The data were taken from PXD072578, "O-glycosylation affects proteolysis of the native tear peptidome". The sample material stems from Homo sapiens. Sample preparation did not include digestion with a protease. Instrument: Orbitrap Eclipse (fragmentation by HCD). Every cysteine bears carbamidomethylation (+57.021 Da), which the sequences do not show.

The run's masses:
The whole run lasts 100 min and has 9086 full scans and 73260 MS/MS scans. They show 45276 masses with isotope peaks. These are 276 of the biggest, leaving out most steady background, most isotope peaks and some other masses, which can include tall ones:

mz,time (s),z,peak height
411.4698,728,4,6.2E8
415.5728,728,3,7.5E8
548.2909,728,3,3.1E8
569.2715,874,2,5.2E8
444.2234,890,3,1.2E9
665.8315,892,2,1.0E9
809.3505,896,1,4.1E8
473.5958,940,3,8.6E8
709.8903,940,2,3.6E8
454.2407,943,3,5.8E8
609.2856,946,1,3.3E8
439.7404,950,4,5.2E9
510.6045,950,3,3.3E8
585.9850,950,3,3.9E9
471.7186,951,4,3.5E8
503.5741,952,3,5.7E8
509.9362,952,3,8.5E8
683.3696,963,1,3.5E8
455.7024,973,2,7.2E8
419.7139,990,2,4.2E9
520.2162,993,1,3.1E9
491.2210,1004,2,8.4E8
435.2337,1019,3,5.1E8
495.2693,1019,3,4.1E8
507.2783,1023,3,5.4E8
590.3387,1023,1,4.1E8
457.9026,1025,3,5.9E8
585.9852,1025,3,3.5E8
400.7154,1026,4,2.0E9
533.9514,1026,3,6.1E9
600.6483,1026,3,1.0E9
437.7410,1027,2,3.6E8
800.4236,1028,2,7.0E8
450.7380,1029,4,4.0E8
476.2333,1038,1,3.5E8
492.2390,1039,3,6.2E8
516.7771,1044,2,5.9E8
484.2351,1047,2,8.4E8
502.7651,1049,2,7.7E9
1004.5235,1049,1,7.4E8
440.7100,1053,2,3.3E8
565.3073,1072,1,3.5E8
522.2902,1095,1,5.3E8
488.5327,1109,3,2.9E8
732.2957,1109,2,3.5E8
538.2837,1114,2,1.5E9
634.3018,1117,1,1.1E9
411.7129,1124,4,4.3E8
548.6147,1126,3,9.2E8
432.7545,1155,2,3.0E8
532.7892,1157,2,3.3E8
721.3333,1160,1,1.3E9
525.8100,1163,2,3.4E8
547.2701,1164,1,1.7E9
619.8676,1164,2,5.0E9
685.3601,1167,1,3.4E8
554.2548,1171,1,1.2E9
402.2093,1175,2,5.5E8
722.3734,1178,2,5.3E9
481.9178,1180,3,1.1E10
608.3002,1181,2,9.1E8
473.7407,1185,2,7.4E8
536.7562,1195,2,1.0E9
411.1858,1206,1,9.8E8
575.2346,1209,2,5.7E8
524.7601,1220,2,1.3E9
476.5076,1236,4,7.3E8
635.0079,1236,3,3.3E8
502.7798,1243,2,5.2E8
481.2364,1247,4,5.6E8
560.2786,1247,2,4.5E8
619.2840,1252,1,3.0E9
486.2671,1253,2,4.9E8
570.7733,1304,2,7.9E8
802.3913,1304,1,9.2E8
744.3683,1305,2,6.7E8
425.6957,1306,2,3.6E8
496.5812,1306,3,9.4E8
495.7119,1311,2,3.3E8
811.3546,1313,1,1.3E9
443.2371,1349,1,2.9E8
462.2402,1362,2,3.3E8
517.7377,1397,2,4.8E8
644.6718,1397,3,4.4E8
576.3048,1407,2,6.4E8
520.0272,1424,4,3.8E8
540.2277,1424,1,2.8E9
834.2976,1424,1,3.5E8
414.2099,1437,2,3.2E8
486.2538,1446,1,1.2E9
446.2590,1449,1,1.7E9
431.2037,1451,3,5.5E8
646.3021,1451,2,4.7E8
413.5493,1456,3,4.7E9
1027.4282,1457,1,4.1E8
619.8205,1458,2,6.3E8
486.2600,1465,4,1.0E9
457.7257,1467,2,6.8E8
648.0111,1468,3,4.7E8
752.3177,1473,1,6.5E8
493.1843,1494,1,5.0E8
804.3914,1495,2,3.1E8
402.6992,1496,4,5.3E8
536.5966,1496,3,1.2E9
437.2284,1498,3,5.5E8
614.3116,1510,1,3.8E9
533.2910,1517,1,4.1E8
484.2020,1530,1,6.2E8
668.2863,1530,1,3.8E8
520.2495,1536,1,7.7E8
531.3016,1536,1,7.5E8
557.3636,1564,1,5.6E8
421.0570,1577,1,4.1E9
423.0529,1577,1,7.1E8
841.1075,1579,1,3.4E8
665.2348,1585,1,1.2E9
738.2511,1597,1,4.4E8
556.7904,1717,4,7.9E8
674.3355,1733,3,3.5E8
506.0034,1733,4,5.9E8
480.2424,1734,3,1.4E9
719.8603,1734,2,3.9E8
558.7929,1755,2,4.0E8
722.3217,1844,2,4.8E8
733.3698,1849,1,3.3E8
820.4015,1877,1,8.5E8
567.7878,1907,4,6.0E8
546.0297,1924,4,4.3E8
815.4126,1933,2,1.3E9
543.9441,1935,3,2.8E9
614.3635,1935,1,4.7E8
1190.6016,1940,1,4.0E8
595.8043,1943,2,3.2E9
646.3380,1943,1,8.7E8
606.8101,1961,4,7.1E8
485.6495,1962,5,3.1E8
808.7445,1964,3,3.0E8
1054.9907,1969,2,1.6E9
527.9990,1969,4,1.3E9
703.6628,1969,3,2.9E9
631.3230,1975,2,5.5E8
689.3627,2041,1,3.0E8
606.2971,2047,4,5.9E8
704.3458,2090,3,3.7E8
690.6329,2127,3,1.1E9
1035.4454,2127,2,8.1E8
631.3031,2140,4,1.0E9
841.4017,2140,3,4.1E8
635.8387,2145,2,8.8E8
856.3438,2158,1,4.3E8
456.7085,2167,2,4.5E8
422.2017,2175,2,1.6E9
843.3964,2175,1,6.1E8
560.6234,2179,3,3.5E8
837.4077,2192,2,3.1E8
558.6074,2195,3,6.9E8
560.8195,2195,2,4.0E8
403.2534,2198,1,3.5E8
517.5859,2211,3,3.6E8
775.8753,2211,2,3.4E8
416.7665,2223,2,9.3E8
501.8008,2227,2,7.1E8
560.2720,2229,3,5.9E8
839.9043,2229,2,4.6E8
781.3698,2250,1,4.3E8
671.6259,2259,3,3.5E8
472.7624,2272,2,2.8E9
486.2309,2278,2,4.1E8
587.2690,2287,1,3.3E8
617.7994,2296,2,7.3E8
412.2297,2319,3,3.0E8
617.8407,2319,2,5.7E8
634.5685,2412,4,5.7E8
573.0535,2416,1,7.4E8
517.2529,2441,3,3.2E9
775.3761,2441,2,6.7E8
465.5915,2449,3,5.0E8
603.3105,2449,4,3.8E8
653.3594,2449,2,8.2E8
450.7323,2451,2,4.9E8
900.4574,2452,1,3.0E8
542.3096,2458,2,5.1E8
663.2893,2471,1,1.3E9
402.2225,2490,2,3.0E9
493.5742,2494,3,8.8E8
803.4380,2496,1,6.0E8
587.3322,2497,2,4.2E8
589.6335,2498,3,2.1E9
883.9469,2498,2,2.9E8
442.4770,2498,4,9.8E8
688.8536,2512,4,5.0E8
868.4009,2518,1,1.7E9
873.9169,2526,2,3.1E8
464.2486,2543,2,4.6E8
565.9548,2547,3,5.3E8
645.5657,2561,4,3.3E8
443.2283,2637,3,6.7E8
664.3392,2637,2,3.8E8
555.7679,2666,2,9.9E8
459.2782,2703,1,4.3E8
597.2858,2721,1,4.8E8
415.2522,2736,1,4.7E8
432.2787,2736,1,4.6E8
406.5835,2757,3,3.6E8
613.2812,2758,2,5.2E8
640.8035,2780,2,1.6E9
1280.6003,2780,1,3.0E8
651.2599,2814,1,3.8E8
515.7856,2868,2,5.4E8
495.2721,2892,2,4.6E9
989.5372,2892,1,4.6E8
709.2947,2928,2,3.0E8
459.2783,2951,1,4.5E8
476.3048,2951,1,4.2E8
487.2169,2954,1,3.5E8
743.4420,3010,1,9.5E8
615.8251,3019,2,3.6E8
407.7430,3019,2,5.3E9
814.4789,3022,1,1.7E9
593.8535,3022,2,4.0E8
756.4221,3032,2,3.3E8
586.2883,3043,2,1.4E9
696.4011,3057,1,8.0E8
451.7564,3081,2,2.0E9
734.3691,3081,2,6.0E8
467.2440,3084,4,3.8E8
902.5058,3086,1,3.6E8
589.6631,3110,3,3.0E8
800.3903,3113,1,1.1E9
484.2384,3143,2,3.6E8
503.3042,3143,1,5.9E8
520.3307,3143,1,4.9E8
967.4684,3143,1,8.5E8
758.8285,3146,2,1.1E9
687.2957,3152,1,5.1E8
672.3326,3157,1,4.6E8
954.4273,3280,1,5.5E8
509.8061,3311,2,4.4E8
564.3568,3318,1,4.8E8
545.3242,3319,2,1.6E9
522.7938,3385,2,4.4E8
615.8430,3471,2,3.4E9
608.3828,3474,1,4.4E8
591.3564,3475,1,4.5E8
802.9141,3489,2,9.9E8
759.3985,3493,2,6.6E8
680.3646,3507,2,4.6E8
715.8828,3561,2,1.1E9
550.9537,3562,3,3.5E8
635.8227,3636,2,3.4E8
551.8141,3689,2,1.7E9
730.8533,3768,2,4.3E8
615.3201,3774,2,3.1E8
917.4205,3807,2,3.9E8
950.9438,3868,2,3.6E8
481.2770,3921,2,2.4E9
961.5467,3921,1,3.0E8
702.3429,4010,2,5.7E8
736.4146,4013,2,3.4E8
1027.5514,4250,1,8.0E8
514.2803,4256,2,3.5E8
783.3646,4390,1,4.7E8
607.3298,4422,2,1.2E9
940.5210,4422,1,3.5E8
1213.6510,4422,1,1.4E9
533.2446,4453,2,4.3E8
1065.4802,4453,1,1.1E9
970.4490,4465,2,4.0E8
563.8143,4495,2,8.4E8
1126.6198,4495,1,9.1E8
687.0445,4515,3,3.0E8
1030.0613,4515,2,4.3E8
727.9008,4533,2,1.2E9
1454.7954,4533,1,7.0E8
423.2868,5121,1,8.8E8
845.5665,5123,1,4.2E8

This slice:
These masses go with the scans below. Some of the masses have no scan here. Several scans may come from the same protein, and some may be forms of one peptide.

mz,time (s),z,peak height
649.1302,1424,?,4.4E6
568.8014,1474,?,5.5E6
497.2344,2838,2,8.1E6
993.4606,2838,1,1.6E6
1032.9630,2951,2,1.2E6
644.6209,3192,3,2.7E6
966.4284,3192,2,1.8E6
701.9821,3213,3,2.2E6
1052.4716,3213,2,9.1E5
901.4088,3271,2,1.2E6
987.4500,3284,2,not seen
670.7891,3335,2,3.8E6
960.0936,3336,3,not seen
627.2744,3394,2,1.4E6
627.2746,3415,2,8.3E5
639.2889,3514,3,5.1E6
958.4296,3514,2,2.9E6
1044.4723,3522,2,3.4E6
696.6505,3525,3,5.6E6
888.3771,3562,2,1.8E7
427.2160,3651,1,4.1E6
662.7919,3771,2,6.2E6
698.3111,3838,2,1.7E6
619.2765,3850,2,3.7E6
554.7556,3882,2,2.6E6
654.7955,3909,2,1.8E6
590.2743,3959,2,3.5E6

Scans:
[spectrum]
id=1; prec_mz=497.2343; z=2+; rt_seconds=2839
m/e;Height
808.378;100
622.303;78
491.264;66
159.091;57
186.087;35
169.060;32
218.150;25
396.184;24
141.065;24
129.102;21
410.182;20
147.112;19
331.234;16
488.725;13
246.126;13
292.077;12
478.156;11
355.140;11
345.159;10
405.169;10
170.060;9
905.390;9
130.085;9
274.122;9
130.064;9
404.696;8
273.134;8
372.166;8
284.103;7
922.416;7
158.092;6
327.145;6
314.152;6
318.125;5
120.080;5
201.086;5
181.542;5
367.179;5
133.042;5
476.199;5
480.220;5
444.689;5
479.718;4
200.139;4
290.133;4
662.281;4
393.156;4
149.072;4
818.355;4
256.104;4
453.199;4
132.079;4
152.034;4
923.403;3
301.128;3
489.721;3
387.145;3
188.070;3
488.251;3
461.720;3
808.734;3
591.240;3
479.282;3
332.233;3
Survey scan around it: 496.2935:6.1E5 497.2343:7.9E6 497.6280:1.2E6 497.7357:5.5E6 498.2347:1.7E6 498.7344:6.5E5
Peak assignments: 808.378 = y6, 622.303 = y5, 491.264 = y4, 159.091 = imm(W), 186.087 = b2, 169.060 = b2-NH3, 218.150 = y2, 396.184 = y6-NH3++, 129.102 = y1-H2O, 147.112 = y1, 331.234 = y3, 488.725 = prec-NH3++, 246.126 = int(CL-CO), 292.077 = int(MC), 478.156 = int(WMC), 355.140 = b3-NH3, 345.159 = int(CLA), 905.390 = y7-NH3, 130.085 = y1-NH3, 274.122 = int(CL), 404.696 = y6++, 273.134 = int(NW-CO), 372.166 = b3, 922.416 = y7, 158.092 = a2, 318.125 = int(WM), 133.042 = imm(C(cam)), 476.199 = int(MCLA), 200.139 = y2-H2O, 290.133 = int(WM-CO), 453.199 = y7-NH3++, 301.128 = int(NW), 461.720 = y7++, 591.240 = int(WMCL)
Plausible peptides: {"ANWMCLAK": 0.99}
From: Lysozyme C (LYZ, P61626)

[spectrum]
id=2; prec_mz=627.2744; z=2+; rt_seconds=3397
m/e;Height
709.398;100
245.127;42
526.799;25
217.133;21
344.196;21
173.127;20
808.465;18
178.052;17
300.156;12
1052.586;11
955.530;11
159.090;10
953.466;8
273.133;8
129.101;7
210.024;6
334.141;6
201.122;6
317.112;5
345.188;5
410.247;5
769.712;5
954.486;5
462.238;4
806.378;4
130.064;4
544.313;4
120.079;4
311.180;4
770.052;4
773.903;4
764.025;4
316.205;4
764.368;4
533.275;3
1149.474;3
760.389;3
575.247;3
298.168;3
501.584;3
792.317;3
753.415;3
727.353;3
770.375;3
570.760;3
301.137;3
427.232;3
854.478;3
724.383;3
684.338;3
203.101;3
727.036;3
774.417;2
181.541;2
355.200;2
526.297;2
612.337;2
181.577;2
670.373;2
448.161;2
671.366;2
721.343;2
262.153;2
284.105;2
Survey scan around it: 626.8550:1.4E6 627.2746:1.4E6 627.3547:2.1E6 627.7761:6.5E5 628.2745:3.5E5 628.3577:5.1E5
Peak assignments: 159.090 = imm(W), 273.133 = a2, 334.141 = y2, 462.238 = y3, 806.378 = y6, 533.275 = y4, 792.317 = b6, 448.161 = b3, 284.105 = b2-NH3
Plausible peptides: {"NWM[Oxidation]CLAKWE": 0.90}
From: Lysozyme C (LYZ, P61626)
Probably mixed in: SLPFVPGRVPPS (2+), giving 201.122 = b2, 300.156 = y3, 544.313 = b5, 709.398 = y7, 808.465 = y8, 1052.586 = y10

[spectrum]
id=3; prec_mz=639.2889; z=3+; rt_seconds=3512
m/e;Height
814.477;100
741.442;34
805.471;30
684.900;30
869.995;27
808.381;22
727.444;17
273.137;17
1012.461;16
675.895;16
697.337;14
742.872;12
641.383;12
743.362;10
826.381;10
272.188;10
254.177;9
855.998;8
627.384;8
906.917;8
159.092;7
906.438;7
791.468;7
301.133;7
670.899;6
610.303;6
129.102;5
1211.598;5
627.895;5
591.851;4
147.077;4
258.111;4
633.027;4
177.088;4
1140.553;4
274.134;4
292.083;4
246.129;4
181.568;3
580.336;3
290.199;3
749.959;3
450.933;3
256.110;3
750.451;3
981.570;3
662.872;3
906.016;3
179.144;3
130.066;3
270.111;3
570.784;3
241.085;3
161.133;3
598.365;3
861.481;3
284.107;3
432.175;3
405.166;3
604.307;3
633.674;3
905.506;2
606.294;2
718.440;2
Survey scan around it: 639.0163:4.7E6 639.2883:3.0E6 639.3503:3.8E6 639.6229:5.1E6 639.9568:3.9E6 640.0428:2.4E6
Peak assignments: 808.381 = y13++, 273.137 = a2, 1012.461 = y8, 697.337 = y6, 826.381 = y7, 159.092 = imm(W), 301.133 = b2, 610.303 = y5, 1211.598 = y10, 1140.553 = y9, 570.784 = y9++, 284.107 = b2-NH3, 432.175 = b3, 405.166 = int(MCL), 606.294 = y10++
Plausible peptides: {"NWMCLAKWESGYNTR": 0.99}
From: Lysozyme C (LYZ, P61626)

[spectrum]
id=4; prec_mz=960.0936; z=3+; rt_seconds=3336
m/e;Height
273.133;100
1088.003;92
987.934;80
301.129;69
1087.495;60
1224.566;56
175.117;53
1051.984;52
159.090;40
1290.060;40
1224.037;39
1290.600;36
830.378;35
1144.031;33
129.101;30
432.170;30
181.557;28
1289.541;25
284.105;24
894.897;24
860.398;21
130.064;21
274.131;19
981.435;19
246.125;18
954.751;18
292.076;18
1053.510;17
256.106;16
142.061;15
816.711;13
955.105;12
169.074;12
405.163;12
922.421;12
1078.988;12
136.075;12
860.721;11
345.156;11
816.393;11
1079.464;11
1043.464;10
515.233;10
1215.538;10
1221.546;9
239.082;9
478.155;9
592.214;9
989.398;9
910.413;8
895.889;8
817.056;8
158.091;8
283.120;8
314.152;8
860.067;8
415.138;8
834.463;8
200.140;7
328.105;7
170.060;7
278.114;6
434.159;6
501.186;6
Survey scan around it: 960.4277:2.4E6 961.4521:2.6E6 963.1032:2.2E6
Compared with scan 3, the neutral mass is about 962.41 Da heavier. The peaks in common include scan 3's b2 and b3. Moved by the same mass, divided by the ion's charge: that scan's y9++ to 1051.984 (y18++ here), y10++ to 1087.495 (y19++ here).
Peak assignments: 273.133 = a2, 1088.003 = y19++ M+1, 987.934 = y17++, 301.129 = b2, 1087.495 = y19++, 175.117 = y1, 1051.984 = y18++, 159.090 = imm(W), 830.378 = y15++, 1144.031 = y20++, 432.170 = b3, 1289.541 = b10-NH3, 284.105 = b2-NH3, 894.897 = y16++, 981.435 = y9, 292.076 = int(MC), 405.163 = int(MCL), 1078.988 = y19-NH3++, 136.075 = imm(Y), 345.156 = int(CLA), 1043.464 = y18-NH3++, 1215.538 = y21-NH3++, 1221.546 = y11-NH3, 478.155 = int(WMC), 910.413 = y8, 158.091 = y1-NH3, 283.120 = b2-H2O, 415.138 = b3-NH3, 200.140 = int(AK), 278.114 = int(YN)
Plausible peptides: {"NWMCLAKWESGYNTRATNYNAGDR": 0.90}
From: Lysozyme C (LYZ, P61626)

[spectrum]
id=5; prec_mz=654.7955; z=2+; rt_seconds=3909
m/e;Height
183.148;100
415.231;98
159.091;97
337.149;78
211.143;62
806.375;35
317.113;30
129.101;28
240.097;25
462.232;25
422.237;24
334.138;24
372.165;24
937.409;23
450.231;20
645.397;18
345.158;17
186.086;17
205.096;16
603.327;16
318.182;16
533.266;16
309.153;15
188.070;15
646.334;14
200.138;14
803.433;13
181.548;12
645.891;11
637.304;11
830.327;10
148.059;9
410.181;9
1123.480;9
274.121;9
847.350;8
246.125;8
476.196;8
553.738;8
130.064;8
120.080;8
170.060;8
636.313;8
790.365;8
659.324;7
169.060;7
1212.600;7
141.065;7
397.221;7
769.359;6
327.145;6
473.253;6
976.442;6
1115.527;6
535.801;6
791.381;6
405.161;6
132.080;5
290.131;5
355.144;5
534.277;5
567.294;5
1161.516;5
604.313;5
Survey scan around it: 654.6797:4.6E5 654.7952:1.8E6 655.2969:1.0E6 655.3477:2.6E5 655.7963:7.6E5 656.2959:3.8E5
Against scan 1, the neutral mass is about 315.12 Da heavier. The peaks in common include scan 1's b2 and b3. Moved by the same mass: scan 1's y1 to 462.232 (y3 here), y2 to 533.266 (y4 here), y4 to 806.375 (y6 here), y5 to 937.409 (y7 here), y6 to 1123.480 (y8 here).
Peak assignments: 159.091 = imm(W), 806.375 = y6, 462.232 = y3, 334.138 = y2, 372.165 = b3, 937.409 = y7, 345.158 = int(CLA), 186.086 = b2, 533.266 = y4, 830.327 = b7-NH3, 148.059 = y1, 1123.480 = y8, 847.350 = b7, 476.196 = int(MCLA), 553.738 = y8-NH3++, 169.060 = b2-NH3, 473.253 = int(CLAK), 405.161 = int(MCL), 355.144 = b3-NH3, 1161.516 = b9
Plausible peptides: {"ANWMCLAKWE": 0.99}
From: Lysozyme C (LYZ, P61626)

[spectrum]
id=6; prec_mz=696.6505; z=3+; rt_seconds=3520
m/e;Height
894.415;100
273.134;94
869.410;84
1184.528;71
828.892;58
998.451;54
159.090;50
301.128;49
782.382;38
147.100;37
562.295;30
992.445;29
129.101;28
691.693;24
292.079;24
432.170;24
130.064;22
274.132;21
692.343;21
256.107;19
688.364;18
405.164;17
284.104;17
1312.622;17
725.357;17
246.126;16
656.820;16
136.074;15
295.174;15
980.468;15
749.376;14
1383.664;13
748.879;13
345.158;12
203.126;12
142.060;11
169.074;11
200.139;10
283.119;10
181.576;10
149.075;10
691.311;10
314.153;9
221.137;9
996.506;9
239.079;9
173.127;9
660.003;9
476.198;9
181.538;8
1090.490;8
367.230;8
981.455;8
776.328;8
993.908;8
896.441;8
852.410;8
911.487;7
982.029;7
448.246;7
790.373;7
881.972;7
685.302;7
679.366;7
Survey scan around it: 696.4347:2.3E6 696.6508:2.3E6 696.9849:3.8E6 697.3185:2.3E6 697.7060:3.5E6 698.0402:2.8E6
Against scan 3, the neutral mass is about 172.08 Da heavier. The peaks in common include that scan's b2 and b3. Moved by the same mass: that scan's y5 to 782.382 (y7 here), y6 to 869.410 (y8 here), y7 to 998.451 (y9 here), y8 to 1184.528 (y10 here), y9 to 1312.622 (y11 here).
Peak assignments: 894.415 = y15++, 273.134 = a2, 869.410 = y8, 1184.528 = y10, 828.892 = y14++, 998.451 = y9, 159.090 = imm(W), 301.128 = b2, 782.382 = y7, 562.295 = y5, 292.079 = int(MC), 432.170 = b3, 692.343 = y12++, 405.164 = int(MCL), 284.104 = b2-NH3, 1312.622 = y11, 725.357 = y6, 656.820 = y11++, 136.074 = imm(Y), 749.376 = y13++ M+1, 1383.664 = y12, 748.879 = y13++, 345.158 = int(CLA), 200.139 = int(AK), 283.119 = b2-H2O, 476.198 = int(MCLA), 1090.490 = b8, 776.328 = b6, 448.246 = y4
Plausible peptides: {"NWMCLAKWESGYNTRAT": 0.99}
From: Lysozyme C (LYZ, P61626)

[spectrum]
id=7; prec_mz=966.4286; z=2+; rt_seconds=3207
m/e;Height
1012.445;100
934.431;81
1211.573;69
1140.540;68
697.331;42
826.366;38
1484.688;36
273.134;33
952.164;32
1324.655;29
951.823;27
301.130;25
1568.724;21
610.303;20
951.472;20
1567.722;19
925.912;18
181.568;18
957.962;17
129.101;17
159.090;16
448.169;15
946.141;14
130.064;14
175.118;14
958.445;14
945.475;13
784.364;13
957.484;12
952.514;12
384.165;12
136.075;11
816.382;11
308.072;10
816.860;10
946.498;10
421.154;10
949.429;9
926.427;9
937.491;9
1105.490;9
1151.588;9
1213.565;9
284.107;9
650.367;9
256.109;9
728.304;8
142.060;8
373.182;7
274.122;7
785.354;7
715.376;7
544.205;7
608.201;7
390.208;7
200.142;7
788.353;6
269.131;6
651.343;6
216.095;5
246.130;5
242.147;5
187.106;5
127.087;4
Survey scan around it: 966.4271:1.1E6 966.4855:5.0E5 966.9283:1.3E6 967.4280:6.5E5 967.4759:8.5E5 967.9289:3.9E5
Against scan 3, this peptide measures about 16.00 Da heavier. Recurring here: scan 3's b2, y5, y6, y7, y8, y9 and y10. Shifted by that mass, divided by the ion's charge: scan 3's b3 to 448.169, y13++ to 816.382.
Peak assignments: 1012.445 = y8, 934.431 = prec-CH4SO++, 1211.573 = y10, 1140.540 = y9, 697.331 = y6, 826.366 = y7, 1484.688 = y12, 273.134 = a2, 1324.655 = y11, 301.130 = b2, 1568.724 = y13-CH4SO M+1, 610.303 = y5, 1567.722 = y13-CH4SO, 159.090 = imm(W), 448.169 = b3, 175.118 = y1, 784.364 = y13-CH4SO++, 384.165 = b3-CH4SO, 136.075 = imm(Y), 816.382 = y13++, 308.072 = int(M[Oxidation]C), 421.154 = int(M[Oxidation]CL), 284.107 = b2-NH3, 373.182 = y3-NH3, 274.122 = int(CL), 608.201 = b4, 390.208 = y3, 216.095 = int(NT)
Plausible peptides: {"NWM[Oxidation]CLAKWESGYNTR": 0.99}
From: Lysozyme C (LYZ, P61626)

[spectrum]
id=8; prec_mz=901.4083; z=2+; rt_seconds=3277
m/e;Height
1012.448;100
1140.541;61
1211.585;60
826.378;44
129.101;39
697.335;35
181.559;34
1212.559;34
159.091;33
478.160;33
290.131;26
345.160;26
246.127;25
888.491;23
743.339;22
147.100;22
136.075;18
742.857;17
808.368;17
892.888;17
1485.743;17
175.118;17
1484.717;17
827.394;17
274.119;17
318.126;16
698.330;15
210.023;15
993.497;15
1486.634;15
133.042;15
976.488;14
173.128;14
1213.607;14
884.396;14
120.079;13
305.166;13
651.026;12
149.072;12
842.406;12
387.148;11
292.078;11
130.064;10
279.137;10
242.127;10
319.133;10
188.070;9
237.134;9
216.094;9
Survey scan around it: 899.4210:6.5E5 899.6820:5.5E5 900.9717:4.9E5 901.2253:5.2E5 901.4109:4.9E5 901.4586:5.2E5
Relative to scan 3, this peptide measures about 114.04 Da lighter. The peaks in common include scan 3's y6, y7, y8, y9, y10 and y13++. Shifted by that mass: scan 3's b3 to 318.126 (b2 here).
Peak assignments: 1012.448 = y8, 1140.541 = y9, 1211.585 = y10, 826.378 = y7, 697.335 = y6, 159.091 = imm(W), 478.160 = b3, 290.131 = a2, 345.160 = int(CLA), 136.075 = imm(Y), 742.857 = y12++, 808.368 = y13++, 892.888 = prec-NH3++, 175.118 = y1, 1484.717 = y12, 318.126 = b2, 292.078 = int(MC)
Plausible peptides: {"WMCLAKWESGYNTR": 0.99}
From: Lysozyme C (LYZ, P61626)

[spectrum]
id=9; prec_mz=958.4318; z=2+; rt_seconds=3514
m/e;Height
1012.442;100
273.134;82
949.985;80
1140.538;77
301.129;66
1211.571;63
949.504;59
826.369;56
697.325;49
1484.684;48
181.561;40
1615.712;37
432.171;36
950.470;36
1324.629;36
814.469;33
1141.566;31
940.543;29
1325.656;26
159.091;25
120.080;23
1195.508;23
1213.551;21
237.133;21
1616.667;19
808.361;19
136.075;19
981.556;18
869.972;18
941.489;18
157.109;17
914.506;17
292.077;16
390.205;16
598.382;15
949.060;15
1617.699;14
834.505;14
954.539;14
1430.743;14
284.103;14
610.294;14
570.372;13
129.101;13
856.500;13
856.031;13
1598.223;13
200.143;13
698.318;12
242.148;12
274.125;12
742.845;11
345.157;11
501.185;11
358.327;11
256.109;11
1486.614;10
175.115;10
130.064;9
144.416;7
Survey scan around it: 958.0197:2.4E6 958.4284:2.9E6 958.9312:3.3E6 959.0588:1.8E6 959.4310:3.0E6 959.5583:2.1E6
Same neutral mass as scan 3, at another charge and at about the same time. Recurring here: scan 3's b2, b3, y5, y6, y7, y8, y9 and y10.
Peak assignments: 1012.442 = y8, 273.134 = a2, 1140.538 = y9, 301.129 = b2, 1211.571 = y10, 826.369 = y7, 697.325 = y6, 1484.684 = y12, 1615.712 = y13, 432.171 = b3, 159.091 = imm(W), 808.361 = y13++, 136.075 = imm(Y), 157.109 = y1-H2O, 292.077 = int(MC), 390.205 = y3, 284.103 = b2-NH3, 610.294 = y5, 742.845 = y12++, 345.157 = int(CLA), 175.115 = y1
Plausible peptides: {"NWMCLAKWESGYNTR": 0.99}
From: Lysozyme C (LYZ, P61626)

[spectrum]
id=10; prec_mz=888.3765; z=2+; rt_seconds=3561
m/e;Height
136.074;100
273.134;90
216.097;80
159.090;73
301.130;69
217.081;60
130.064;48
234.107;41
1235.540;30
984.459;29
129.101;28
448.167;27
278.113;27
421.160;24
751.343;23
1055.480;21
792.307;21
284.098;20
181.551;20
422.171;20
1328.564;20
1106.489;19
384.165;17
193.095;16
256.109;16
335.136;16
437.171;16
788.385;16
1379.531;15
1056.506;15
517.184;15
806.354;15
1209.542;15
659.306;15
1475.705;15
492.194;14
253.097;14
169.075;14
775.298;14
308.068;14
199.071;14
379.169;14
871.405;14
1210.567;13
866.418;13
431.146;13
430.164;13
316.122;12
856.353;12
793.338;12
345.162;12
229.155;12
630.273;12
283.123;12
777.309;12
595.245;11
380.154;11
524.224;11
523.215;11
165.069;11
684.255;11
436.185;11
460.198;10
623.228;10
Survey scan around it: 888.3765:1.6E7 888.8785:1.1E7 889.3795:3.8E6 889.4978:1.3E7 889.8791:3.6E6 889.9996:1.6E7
Relative to scan 7, this peptide measures about 156.10 Da lighter. The peaks in common include scan 7's b2 and b3. Moved by the same mass: that scan's y3 to 234.107 (y2 here), y8 to 856.353 (y7 here), y10 to 1055.480 (y9 here).
Peak assignments: 136.074 = imm(Y), 273.134 = a2, 216.097 = y2-H2O, 159.090 = imm(W), 301.130 = b2, 217.081 = y2-NH3, 234.107 = y2, 1235.540 = b9, 984.459 = y8, 448.167 = b3, 278.113 = int(YN), 421.160 = int(M[Oxidation]CL), 1055.480 = y9, 792.307 = b6, 284.098 = b2-NH3, 1106.489 = b8, 384.165 = b3-CH4SO, 335.136 = int(GYN), 437.171 = y4-NH3, 492.194 = int(M[Oxidation]CLA), 775.298 = b6-NH3, 431.146 = b3-NH3, 856.353 = y7, 345.162 = int(CLA), 283.123 = b2-H2O, 523.215 = y5-H2O, 436.185 = y4-H2O
Plausible peptides: {"NWM[Oxidation]CLAKWESGYNT": 0.99}
From: Lysozyme C (LYZ, P61626)

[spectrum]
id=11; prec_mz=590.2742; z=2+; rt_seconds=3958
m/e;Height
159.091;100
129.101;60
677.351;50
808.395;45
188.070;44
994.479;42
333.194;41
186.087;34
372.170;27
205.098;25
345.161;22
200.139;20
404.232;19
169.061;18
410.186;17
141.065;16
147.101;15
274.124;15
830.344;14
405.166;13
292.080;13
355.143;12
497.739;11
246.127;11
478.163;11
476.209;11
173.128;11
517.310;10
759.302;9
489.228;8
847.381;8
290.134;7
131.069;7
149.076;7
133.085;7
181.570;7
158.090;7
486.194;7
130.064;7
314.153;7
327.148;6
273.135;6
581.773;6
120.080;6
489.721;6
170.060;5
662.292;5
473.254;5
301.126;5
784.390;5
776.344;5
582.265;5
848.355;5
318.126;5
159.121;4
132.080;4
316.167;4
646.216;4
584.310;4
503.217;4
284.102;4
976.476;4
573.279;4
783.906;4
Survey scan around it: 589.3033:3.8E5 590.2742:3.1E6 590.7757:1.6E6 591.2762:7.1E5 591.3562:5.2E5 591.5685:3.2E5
Against scan 5, the neutral mass is about 129.04 Da lighter. The peaks in common include scan 5's b2 and b3. Shifted by that mass: scan 5's y2 to 205.098 (y1 here), y3 to 333.194 (y2 here), y4 to 404.232 (y3 here).
Peak assignments: 159.091 = imm(W), 677.351 = y5, 808.395 = y6, 994.479 = y7, 333.194 = y2, 186.087 = b2, 372.170 = b3, 205.098 = y1, 345.161 = int(CLA), 200.139 = int(AK), 404.232 = y3, 169.061 = b2-NH3, 274.124 = int(CL), 830.344 = b7-NH3, 405.166 = int(MCL), 292.080 = int(MC), 355.143 = b3-NH3, 497.739 = y7++, 246.127 = int(CL-CO), 478.163 = int(WMC), 517.310 = y4, 759.302 = b6-NH3, 489.228 = y7-NH3++, 847.381 = b7, 158.090 = a2, 486.194 = b4-NH3, 581.773 = prec-NH3++, 473.254 = int(CLAK), 316.167 = y2-NH3, 646.216 = b5-NH3, 503.217 = b4
Plausible peptides: {"ANWMCLAKW": 0.99}
From: Lysozyme C (LYZ, P61626)

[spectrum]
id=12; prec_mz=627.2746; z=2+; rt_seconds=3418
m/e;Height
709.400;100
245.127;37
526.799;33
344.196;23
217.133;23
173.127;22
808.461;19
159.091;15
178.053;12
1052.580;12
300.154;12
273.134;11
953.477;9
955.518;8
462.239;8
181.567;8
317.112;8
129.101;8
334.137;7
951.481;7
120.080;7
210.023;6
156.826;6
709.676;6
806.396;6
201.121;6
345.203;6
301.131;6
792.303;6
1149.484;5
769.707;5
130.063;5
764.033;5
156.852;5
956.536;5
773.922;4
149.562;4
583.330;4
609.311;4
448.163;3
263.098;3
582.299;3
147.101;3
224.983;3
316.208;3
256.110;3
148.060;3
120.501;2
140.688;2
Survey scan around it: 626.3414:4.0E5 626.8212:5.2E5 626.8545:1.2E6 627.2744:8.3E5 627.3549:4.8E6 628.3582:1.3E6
Same precursor as scan 2 and at about the same time. Recurring here: scan 2's b3, b6, y2, y3 and y6.
Peak assignments: 159.091 = imm(W), 273.134 = a2, 462.239 = y3, 334.137 = y2, 806.396 = y6, 301.131 = b2, 792.303 = b6, 448.163 = b3, 148.060 = y1
Plausible peptides: {"NWM[Oxidation]CLAKWE": 0.90}
From: Lysozyme C (LYZ, P61626)
Probably mixed in: SLPFVPGRVPPS (2+), giving 201.121 = b2, 300.154 = y3, 709.400 = y7, 808.461 = y8, 1052.580 = y10

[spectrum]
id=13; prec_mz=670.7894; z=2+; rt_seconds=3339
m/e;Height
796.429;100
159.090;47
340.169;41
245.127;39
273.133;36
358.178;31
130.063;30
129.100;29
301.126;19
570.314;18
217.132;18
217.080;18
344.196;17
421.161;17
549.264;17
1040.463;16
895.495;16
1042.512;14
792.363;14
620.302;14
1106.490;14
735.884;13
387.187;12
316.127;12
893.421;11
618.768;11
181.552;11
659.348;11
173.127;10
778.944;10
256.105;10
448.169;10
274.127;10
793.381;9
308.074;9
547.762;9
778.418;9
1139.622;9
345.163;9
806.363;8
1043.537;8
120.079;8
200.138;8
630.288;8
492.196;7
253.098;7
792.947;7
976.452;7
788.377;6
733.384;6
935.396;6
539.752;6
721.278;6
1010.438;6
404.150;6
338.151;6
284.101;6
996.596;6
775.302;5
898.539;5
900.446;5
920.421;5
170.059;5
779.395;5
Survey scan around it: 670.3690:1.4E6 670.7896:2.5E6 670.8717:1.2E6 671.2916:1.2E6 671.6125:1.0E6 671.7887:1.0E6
Relative to scan 12, the neutral mass is about 87.03 Da heavier. Shared peaks include scan 12's b2 and b3. Shifted by that mass: scan 12's y3 to 549.264 (y4 here), y6 to 893.421 (y7 here).
Peak assignments: 159.090 = imm(W), 273.133 = a2, 301.126 = b2, 217.080 = y2-H2O, 549.264 = y4, 1040.463 = y8, 620.302 = y5, 1106.490 = b8, 893.421 = y7, 448.169 = b3, 492.196 = int(M[Oxidation]CLA), 976.452 = y8-CH4SO, 733.384 = y6, 721.278 = b5, 284.101 = b2-NH3, 775.302 = b6-NH3, 920.421 = b7
Plausible peptides: {"NWM[Oxidation]CLAKWES": 0.99}
From: Lysozyme C (LYZ, P61626)
Probably mixed in: SLPFVPGRVPPSS (2+), giving 387.187 = y4, 796.429 = y8, 895.495 = y9, 1139.622 = y11

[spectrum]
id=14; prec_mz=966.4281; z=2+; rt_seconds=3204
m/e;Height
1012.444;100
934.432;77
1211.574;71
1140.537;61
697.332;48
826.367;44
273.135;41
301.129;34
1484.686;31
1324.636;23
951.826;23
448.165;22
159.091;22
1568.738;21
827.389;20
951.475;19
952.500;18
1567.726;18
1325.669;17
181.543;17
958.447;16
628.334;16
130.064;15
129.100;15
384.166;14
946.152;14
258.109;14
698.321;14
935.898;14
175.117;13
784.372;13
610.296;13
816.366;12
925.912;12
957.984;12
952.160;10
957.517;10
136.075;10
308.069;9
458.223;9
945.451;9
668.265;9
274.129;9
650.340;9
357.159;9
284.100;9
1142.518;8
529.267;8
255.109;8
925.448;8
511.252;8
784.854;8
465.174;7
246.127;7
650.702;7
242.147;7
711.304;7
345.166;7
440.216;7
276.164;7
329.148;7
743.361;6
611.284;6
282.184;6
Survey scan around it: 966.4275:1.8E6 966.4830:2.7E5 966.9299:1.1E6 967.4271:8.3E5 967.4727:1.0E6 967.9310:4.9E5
Same precursor as scan 7 and at about the same time. The peaks in common include that scan's y5, y6, y7, y8, y9, y10, y12 and y13++.
Peak assignments: 1012.444 = y8, 934.432 = prec-CH4SO++, 1211.574 = y10, 1140.537 = y9, 697.332 = y6, 826.367 = y7, 273.135 = a2, 301.129 = b2, 1484.686 = y12, 448.165 = b3, 159.091 = imm(W), 1568.738 = y13-CH4SO M+1, 1567.726 = y13-CH4SO, 384.166 = b3-CH4SO, 175.117 = y1, 784.372 = y13-CH4SO++, 610.296 = y5, 816.366 = y13++, 136.075 = imm(Y), 308.069 = int(M[Oxidation]C), 284.100 = b2-NH3, 276.164 = y2
Plausible peptides: {"NWM[Oxidation]CLAKWESGYNTR": 0.99}
From: Lysozyme C (LYZ, P61626)

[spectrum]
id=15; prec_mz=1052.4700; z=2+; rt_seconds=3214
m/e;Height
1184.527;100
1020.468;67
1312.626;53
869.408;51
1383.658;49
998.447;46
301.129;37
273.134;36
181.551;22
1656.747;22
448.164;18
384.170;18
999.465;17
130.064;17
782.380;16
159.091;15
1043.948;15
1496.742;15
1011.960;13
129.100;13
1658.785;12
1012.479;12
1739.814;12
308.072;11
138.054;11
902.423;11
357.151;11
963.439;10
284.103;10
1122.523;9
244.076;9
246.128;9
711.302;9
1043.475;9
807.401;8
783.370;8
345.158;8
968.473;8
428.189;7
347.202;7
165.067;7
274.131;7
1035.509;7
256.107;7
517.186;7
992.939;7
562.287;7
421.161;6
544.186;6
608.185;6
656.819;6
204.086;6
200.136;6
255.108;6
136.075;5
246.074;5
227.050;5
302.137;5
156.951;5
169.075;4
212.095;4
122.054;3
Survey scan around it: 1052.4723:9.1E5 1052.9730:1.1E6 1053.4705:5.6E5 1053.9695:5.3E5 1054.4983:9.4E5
Relative to scan 6, this peptide measures about 16.00 Da heavier. The peaks in common include that scan's y5, y7, y8, y9, y10, y11, y11++ and y12. Shifted by that mass: that scan's b3 to 448.164.
Peak assignments: 1184.527 = y10, 1020.468 = prec-CH4SO++, 1312.626 = y11, 869.408 = y8, 1383.658 = y12, 998.447 = y9, 301.129 = b2, 273.134 = a2, 448.164 = b3, 782.380 = y7, 159.091 = imm(W), 1043.948 = prec-NH3++, 1496.742 = y13, 1739.814 = y15-CH4SO, 308.072 = int(M[Oxidation]C), 284.103 = b2-NH3, 1043.475 = prec-H2O++, 345.158 = int(CLA), 347.202 = y3, 992.939 = b16++, 562.287 = y5, 608.185 = b4, 656.819 = y11++, 200.136 = int(AK), 136.075 = imm(Y)
Plausible peptides: {"NWM[Oxidation]CLAKWESGYNTRAT": 0.99}
From: Lysozyme C (LYZ, P61626)

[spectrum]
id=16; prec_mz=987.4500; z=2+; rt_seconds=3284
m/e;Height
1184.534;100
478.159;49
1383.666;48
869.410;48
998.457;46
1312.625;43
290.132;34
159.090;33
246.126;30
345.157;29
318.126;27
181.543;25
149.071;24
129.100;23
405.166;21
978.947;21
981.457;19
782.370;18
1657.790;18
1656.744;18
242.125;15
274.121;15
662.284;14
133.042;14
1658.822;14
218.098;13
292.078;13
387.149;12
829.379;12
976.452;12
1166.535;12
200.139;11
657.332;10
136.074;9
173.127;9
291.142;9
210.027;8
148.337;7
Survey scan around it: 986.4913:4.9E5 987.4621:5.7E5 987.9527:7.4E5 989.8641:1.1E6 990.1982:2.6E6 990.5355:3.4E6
Compared with scan 6, this peptide measures about 114.04 Da lighter. Shared peaks include scan 6's y8, y9, y10, y11 and y12. Moved by the same mass: scan 6's b3 to 318.126 (b2 here), b6 to 662.284 (b5 here), b8 to 976.452 (b7 here).
Peak assignments: 1184.534 = y10, 478.159 = b3, 1383.666 = y12, 869.410 = y8, 998.457 = y9, 1312.625 = y11, 290.132 = a2, 159.090 = imm(W), 246.126 = int(CL-CO), 345.157 = int(CLA), 318.126 = b2, 978.947 = prec-NH3++, 274.121 = int(CL), 662.284 = b5, 133.042 = imm(C(cam)), 292.078 = int(MC), 976.452 = b7, 1166.535 = y10-H2O, 200.139 = int(AK), 136.074 = imm(Y)
Plausible peptides: {"WMCLAKWESGYNTRAT": 0.99}
From: Lysozyme C (LYZ, P61626)

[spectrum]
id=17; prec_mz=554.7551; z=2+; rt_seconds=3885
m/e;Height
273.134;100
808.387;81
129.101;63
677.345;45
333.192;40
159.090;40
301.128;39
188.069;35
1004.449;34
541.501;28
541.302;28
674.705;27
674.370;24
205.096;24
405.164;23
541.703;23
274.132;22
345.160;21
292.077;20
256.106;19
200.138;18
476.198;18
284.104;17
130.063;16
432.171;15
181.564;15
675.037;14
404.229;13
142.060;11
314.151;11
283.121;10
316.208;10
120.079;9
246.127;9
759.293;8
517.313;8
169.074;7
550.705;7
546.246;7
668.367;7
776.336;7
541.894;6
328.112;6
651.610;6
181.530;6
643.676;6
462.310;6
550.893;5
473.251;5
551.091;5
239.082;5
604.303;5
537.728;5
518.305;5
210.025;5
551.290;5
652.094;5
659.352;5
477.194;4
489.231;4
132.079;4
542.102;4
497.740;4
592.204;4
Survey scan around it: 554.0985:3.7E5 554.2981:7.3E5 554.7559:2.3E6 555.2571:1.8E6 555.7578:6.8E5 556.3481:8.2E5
Relative to scan 11, the neutral mass is about 71.04 Da lighter. Recurring here: scan 11's y1, y2, y3, y4, y5, y6 and y7++. Shifted by that mass: that scan's b3 to 301.128 (b2 here), b4 to 432.171 (b3 here), b7 to 776.336 (b6 here).
Peak assignments: 273.134 = a2, 808.387 = y6, 677.345 = y5, 333.192 = y2, 159.090 = imm(W), 301.128 = b2, 205.096 = y1, 405.164 = int(MCL), 345.160 = int(CLA), 292.077 = int(MC), 200.138 = int(AK), 476.198 = int(MCLA), 284.104 = b2-NH3, 432.171 = b3, 404.229 = y3, 283.121 = b2-H2O, 759.293 = b6-NH3, 517.313 = y4, 546.246 = prec-NH3++, 776.336 = b6, 473.251 = int(CLAK), 489.231 = y7-NH3++, 497.740 = y7++, 592.204 = b4
Plausible peptides: {"NWMCLAKW": 0.99}
From: Lysozyme C (LYZ, P61626)

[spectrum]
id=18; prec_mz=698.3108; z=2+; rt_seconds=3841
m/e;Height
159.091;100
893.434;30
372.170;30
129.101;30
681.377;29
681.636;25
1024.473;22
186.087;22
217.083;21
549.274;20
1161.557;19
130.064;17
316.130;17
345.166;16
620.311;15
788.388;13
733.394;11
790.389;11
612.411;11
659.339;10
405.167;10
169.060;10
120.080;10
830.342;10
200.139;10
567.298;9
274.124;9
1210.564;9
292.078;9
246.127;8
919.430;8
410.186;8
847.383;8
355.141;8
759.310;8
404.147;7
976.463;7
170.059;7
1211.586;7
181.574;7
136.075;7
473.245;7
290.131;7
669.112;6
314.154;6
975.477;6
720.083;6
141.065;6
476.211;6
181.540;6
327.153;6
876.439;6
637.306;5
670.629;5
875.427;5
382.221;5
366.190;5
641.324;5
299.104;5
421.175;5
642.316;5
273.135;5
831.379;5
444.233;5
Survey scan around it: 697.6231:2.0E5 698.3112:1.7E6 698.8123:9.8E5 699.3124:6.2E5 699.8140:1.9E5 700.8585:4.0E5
Compared with scan 5, this peptide measures about 87.03 Da heavier. Shared peaks include scan 5's b2 and b3. Shifted by that mass: that scan's y2 to 421.175 (y3 here), y3 to 549.274 (y4 here), y4 to 620.311 (y5 here).
Peak assignments: 159.091 = imm(W), 893.434 = y7, 372.170 = b3, 1024.473 = y8, 186.087 = b2, 217.083 = y2-H2O, 549.274 = y4, 1161.557 = b9, 316.130 = int(WE), 345.166 = int(CLA), 620.311 = y5, 733.394 = y6, 405.167 = int(MCL), 169.060 = b2-NH3, 830.342 = b7-NH3, 274.124 = int(CL), 1210.564 = y9, 847.383 = b7, 355.141 = b3-NH3, 759.310 = b6-NH3, 975.477 = b8, 875.427 = y7-H2O, 421.175 = y3
Plausible peptides: {"ANWMCLAKWES": 0.99}
From: Lysozyme C (LYZ, P61626)

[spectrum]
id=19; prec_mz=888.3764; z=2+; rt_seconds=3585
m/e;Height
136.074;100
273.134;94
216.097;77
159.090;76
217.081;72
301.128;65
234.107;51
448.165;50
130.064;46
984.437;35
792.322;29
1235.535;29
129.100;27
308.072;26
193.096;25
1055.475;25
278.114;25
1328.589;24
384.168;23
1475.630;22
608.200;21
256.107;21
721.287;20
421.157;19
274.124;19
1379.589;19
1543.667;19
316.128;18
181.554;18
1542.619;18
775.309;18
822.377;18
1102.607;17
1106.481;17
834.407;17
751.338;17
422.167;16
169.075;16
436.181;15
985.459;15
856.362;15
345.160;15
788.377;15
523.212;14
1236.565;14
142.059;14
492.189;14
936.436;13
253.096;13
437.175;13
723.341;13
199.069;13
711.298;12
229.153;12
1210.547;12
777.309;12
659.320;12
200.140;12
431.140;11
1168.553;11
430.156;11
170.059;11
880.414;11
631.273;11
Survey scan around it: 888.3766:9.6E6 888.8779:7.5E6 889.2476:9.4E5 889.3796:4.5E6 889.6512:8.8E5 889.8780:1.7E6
The same precursor as scan 10 and at about the same time. The peaks in common include that scan's b3, b6, b8, b9, y2, y7, y8 and y9.
Peak assignments: 136.074 = imm(Y), 273.134 = a2, 216.097 = y2-H2O, 159.090 = imm(W), 217.081 = y2-NH3, 301.128 = b2, 234.107 = y2, 448.165 = b3, 984.437 = y8, 792.322 = b6, 1235.535 = b9, 308.072 = int(M[Oxidation]C), 1055.475 = y9, 278.114 = int(YN), 1328.589 = y11, 384.168 = b3-CH4SO, 1475.630 = y12, 608.200 = b4, 721.287 = b5, 421.157 = int(M[Oxidation]CL), 274.124 = int(CL), 1379.589 = b11, 316.128 = int(WE), 1106.481 = b8, 422.167 = int(SGYN), 436.181 = y4-H2O, 856.362 = y7, 345.160 = int(CLA), 523.212 = y5-H2O, 437.175 = y4-NH3, 200.140 = int(AK), 431.140 = b3-NH3, 1168.553 = y10, 430.156 = b3-H2O
Plausible peptides: {"NWM[Oxidation]CLAKWESGYNT": 0.99}
From: Lysozyme C (LYZ, P61626)

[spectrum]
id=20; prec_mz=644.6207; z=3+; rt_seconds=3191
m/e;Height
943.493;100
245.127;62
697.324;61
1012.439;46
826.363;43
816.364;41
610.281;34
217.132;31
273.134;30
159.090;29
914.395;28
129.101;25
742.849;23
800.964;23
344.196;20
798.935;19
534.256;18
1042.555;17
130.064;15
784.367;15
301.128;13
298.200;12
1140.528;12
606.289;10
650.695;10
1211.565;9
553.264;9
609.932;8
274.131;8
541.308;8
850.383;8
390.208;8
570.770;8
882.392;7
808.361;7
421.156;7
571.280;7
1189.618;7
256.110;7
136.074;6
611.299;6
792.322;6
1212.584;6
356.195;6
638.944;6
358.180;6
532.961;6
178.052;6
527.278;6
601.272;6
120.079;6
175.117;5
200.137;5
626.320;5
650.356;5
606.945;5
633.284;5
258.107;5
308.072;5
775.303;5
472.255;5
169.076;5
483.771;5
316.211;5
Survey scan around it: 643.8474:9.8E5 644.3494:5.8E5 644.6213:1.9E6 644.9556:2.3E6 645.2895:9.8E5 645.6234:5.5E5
Same neutral mass as scan 14, in a different charge state and at about the same time. Recurring here: that scan's y1, y5, y6, y7, y8, y9, y10 and y13++.
Peak assignments: 697.324 = y6, 1012.439 = y8, 826.363 = y7, 816.364 = y13++, 610.281 = y5, 273.134 = a2, 159.090 = imm(W), 742.849 = y12++, 784.367 = y13-CH4SO++, 301.128 = b2, 1140.528 = y9, 606.289 = y10++, 1211.565 = y10, 553.264 = y4, 390.208 = y3, 570.770 = y9++, 808.361 = y7-H2O, 421.156 = int(M[Oxidation]CL), 136.074 = imm(Y), 792.322 = b6, 638.944 = prec-NH3+++, 175.117 = y1
Plausible peptides: {"NWM[Oxidation]CLAKWESGYNTR": 0.99}
From: Lysozyme C (LYZ, P61626)

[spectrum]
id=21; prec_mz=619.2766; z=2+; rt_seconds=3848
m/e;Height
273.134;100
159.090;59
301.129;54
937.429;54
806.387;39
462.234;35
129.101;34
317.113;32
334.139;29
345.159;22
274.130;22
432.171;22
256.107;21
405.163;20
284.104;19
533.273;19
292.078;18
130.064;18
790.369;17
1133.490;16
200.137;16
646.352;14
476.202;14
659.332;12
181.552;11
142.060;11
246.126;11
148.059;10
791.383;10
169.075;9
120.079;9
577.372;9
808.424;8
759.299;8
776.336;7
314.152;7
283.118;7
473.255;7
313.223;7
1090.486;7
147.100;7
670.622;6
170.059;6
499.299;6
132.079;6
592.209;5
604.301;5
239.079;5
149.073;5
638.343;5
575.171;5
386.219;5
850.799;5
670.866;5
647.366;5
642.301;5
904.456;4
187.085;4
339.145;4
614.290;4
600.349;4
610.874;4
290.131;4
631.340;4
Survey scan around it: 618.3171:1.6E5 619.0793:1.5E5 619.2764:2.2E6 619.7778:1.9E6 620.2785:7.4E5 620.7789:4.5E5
Compared with scan 2, this peptide measures about 16.00 Da lighter. The peaks in common include scan 2's y2, y3, y4 and y6. Moved by the same mass: that scan's b3 to 432.171, b6 to 776.336.
Peak assignments: 273.134 = a2, 159.090 = imm(W), 301.129 = b2, 937.429 = y7, 806.387 = y6, 462.234 = y3, 334.139 = y2, 345.159 = int(CLA), 432.171 = b3, 405.163 = int(MCL), 284.104 = b2-NH3, 533.273 = y4, 292.078 = int(MC), 200.137 = int(AK), 646.352 = y5, 476.202 = int(MCLA), 148.059 = y1, 759.299 = b6-NH3, 776.336 = b6, 283.118 = b2-H2O, 473.255 = int(CLAK), 313.223 = int(LAK), 1090.486 = b8, 499.299 = int(LAKW), 592.209 = b4, 575.171 = b4-NH3, 386.219 = int(AKW)
Plausible peptides: {"NWMCLAKWE": 0.99}
From: Lysozyme C (LYZ, P61626)

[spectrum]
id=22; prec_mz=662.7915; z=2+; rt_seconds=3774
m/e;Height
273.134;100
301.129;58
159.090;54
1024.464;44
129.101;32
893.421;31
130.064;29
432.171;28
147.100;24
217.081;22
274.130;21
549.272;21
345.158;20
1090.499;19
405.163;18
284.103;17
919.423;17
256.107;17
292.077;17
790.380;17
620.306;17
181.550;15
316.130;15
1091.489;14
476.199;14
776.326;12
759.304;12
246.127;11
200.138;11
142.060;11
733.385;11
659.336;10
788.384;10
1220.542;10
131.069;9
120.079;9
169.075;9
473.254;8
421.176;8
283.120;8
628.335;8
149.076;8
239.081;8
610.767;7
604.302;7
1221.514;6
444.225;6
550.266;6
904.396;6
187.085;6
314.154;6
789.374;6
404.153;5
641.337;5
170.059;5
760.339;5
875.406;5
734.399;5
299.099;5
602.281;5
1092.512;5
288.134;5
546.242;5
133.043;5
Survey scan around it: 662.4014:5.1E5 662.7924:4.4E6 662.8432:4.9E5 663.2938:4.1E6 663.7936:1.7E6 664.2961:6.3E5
Against scan 13, this peptide measures about 16.00 Da lighter. The peaks in common include scan 13's b2, y4, y5, y6 and y7. Shifted by that mass: scan 13's b3 to 432.171, b8 to 1090.499, y8 to 1024.464.
Peak assignments: 273.134 = a2, 301.129 = b2, 159.090 = imm(W), 1024.464 = y8, 893.421 = y7, 432.171 = b3, 217.081 = y2-H2O, 549.272 = y4, 345.158 = int(CLA), 1090.499 = b8, 405.163 = int(MCL), 284.103 = b2-NH3, 292.077 = int(MC), 620.306 = y5, 316.130 = int(WE), 476.199 = int(MCLA), 776.326 = b6, 759.304 = b6-NH3, 200.138 = int(AK), 733.385 = y6, 473.254 = int(CLAK), 421.176 = y3, 283.120 = b2-H2O, 444.225 = int(KWE), 875.406 = y7-H2O, 288.134 = int(WE-CO), 133.043 = imm(C(cam))
Plausible peptides: {"NWMCLAKWES": 0.99}
From: Lysozyme C (LYZ, P61626)

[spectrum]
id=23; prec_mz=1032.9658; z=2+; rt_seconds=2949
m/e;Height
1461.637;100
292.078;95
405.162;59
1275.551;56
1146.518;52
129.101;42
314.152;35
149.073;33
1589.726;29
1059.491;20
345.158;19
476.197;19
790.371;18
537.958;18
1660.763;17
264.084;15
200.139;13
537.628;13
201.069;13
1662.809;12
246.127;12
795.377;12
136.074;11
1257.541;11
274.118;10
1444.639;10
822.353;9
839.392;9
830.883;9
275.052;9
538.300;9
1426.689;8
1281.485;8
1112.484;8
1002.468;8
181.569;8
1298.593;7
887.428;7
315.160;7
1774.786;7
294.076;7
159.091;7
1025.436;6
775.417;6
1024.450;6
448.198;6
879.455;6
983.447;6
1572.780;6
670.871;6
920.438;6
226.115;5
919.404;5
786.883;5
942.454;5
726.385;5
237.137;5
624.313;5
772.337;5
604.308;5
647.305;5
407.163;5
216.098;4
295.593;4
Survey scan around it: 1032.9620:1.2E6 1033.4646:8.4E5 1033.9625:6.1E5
Peak assignments: 1461.637 = y12, 292.078 = b2, 405.162 = b3, 1275.551 = y11, 1146.518 = y10, 1589.726 = y13, 1059.491 = y9, 345.158 = int(CLA), 476.197 = b4, 790.371 = b6, 1660.763 = y14, 264.084 = a2, 200.139 = int(AK), 795.377 = y13++, 136.074 = imm(Y), 1257.541 = y11-H2O, 1444.639 = y12-NH3, 839.392 = y7, 830.883 = y14++, 1002.468 = y8, 887.428 = y15++, 159.091 = imm(W), 1024.450 = prec-NH3++, 919.404 = b7, 624.313 = y5, 216.098 = int(NT)
Plausible peptides: {"MCLAKWESGYNTRATNY": 0.99}
From: Lysozyme C (LYZ, P61626)

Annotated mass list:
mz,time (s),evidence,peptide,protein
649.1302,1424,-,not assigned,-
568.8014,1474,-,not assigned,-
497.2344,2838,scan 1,ANWMCLAK,LYZ
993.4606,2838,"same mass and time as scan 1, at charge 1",ANWMCLAK,LYZ
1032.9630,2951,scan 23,MCLAKWESGYNTRATNY,LYZ
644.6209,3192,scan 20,NWM[Oxidation]CLAKWESGYNTR,LYZ
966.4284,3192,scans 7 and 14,NWM[Oxidation]CLAKWESGYNTR,LYZ
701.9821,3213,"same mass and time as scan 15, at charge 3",NWM[Oxidation]CLAKWESGYNTRAT,LYZ
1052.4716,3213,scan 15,NWM[Oxidation]CLAKWESGYNTRAT,LYZ
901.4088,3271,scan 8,WMCLAKWESGYNTR,LYZ
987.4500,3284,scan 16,WMCLAKWESGYNTRAT,LYZ
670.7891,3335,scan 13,NWM[Oxidation]CLAKWES,LYZ
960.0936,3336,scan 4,NWMCLAKWESGYNTRATNYNAGDR,LYZ
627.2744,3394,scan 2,NWM[Oxidation]CLAKWE,LYZ
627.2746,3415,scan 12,NWM[Oxidation]CLAKWE,LYZ
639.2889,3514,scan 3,NWMCLAKWESGYNTR,LYZ
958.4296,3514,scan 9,NWMCLAKWESGYNTR,LYZ
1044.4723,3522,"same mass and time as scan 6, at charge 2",NWMCLAKWESGYNTRAT,LYZ
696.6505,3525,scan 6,NWMCLAKWESGYNTRAT,LYZ
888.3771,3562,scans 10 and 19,NWM[Oxidation]CLAKWESGYNT,LYZ
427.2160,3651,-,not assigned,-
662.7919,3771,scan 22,NWMCLAKWES,LYZ
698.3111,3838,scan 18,ANWMCLAKWES,LYZ
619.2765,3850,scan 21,NWMCLAKWE,LYZ
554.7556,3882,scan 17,NWMCLAKW,LYZ
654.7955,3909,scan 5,ANWMCLAKWE,LYZ
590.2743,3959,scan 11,ANWMCLAKW,LYZ

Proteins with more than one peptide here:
- Scans 1, 2, 3, 4, 5, 6, 7, 8, 9, 10, 11, 12, 13, 14, 15, 16, 17, 18, 19, 20, 21, 22 and 23: 14 peptides of Lysozyme C (LYZ, P61626). These scans cover residues 44-68 of its 148 residues.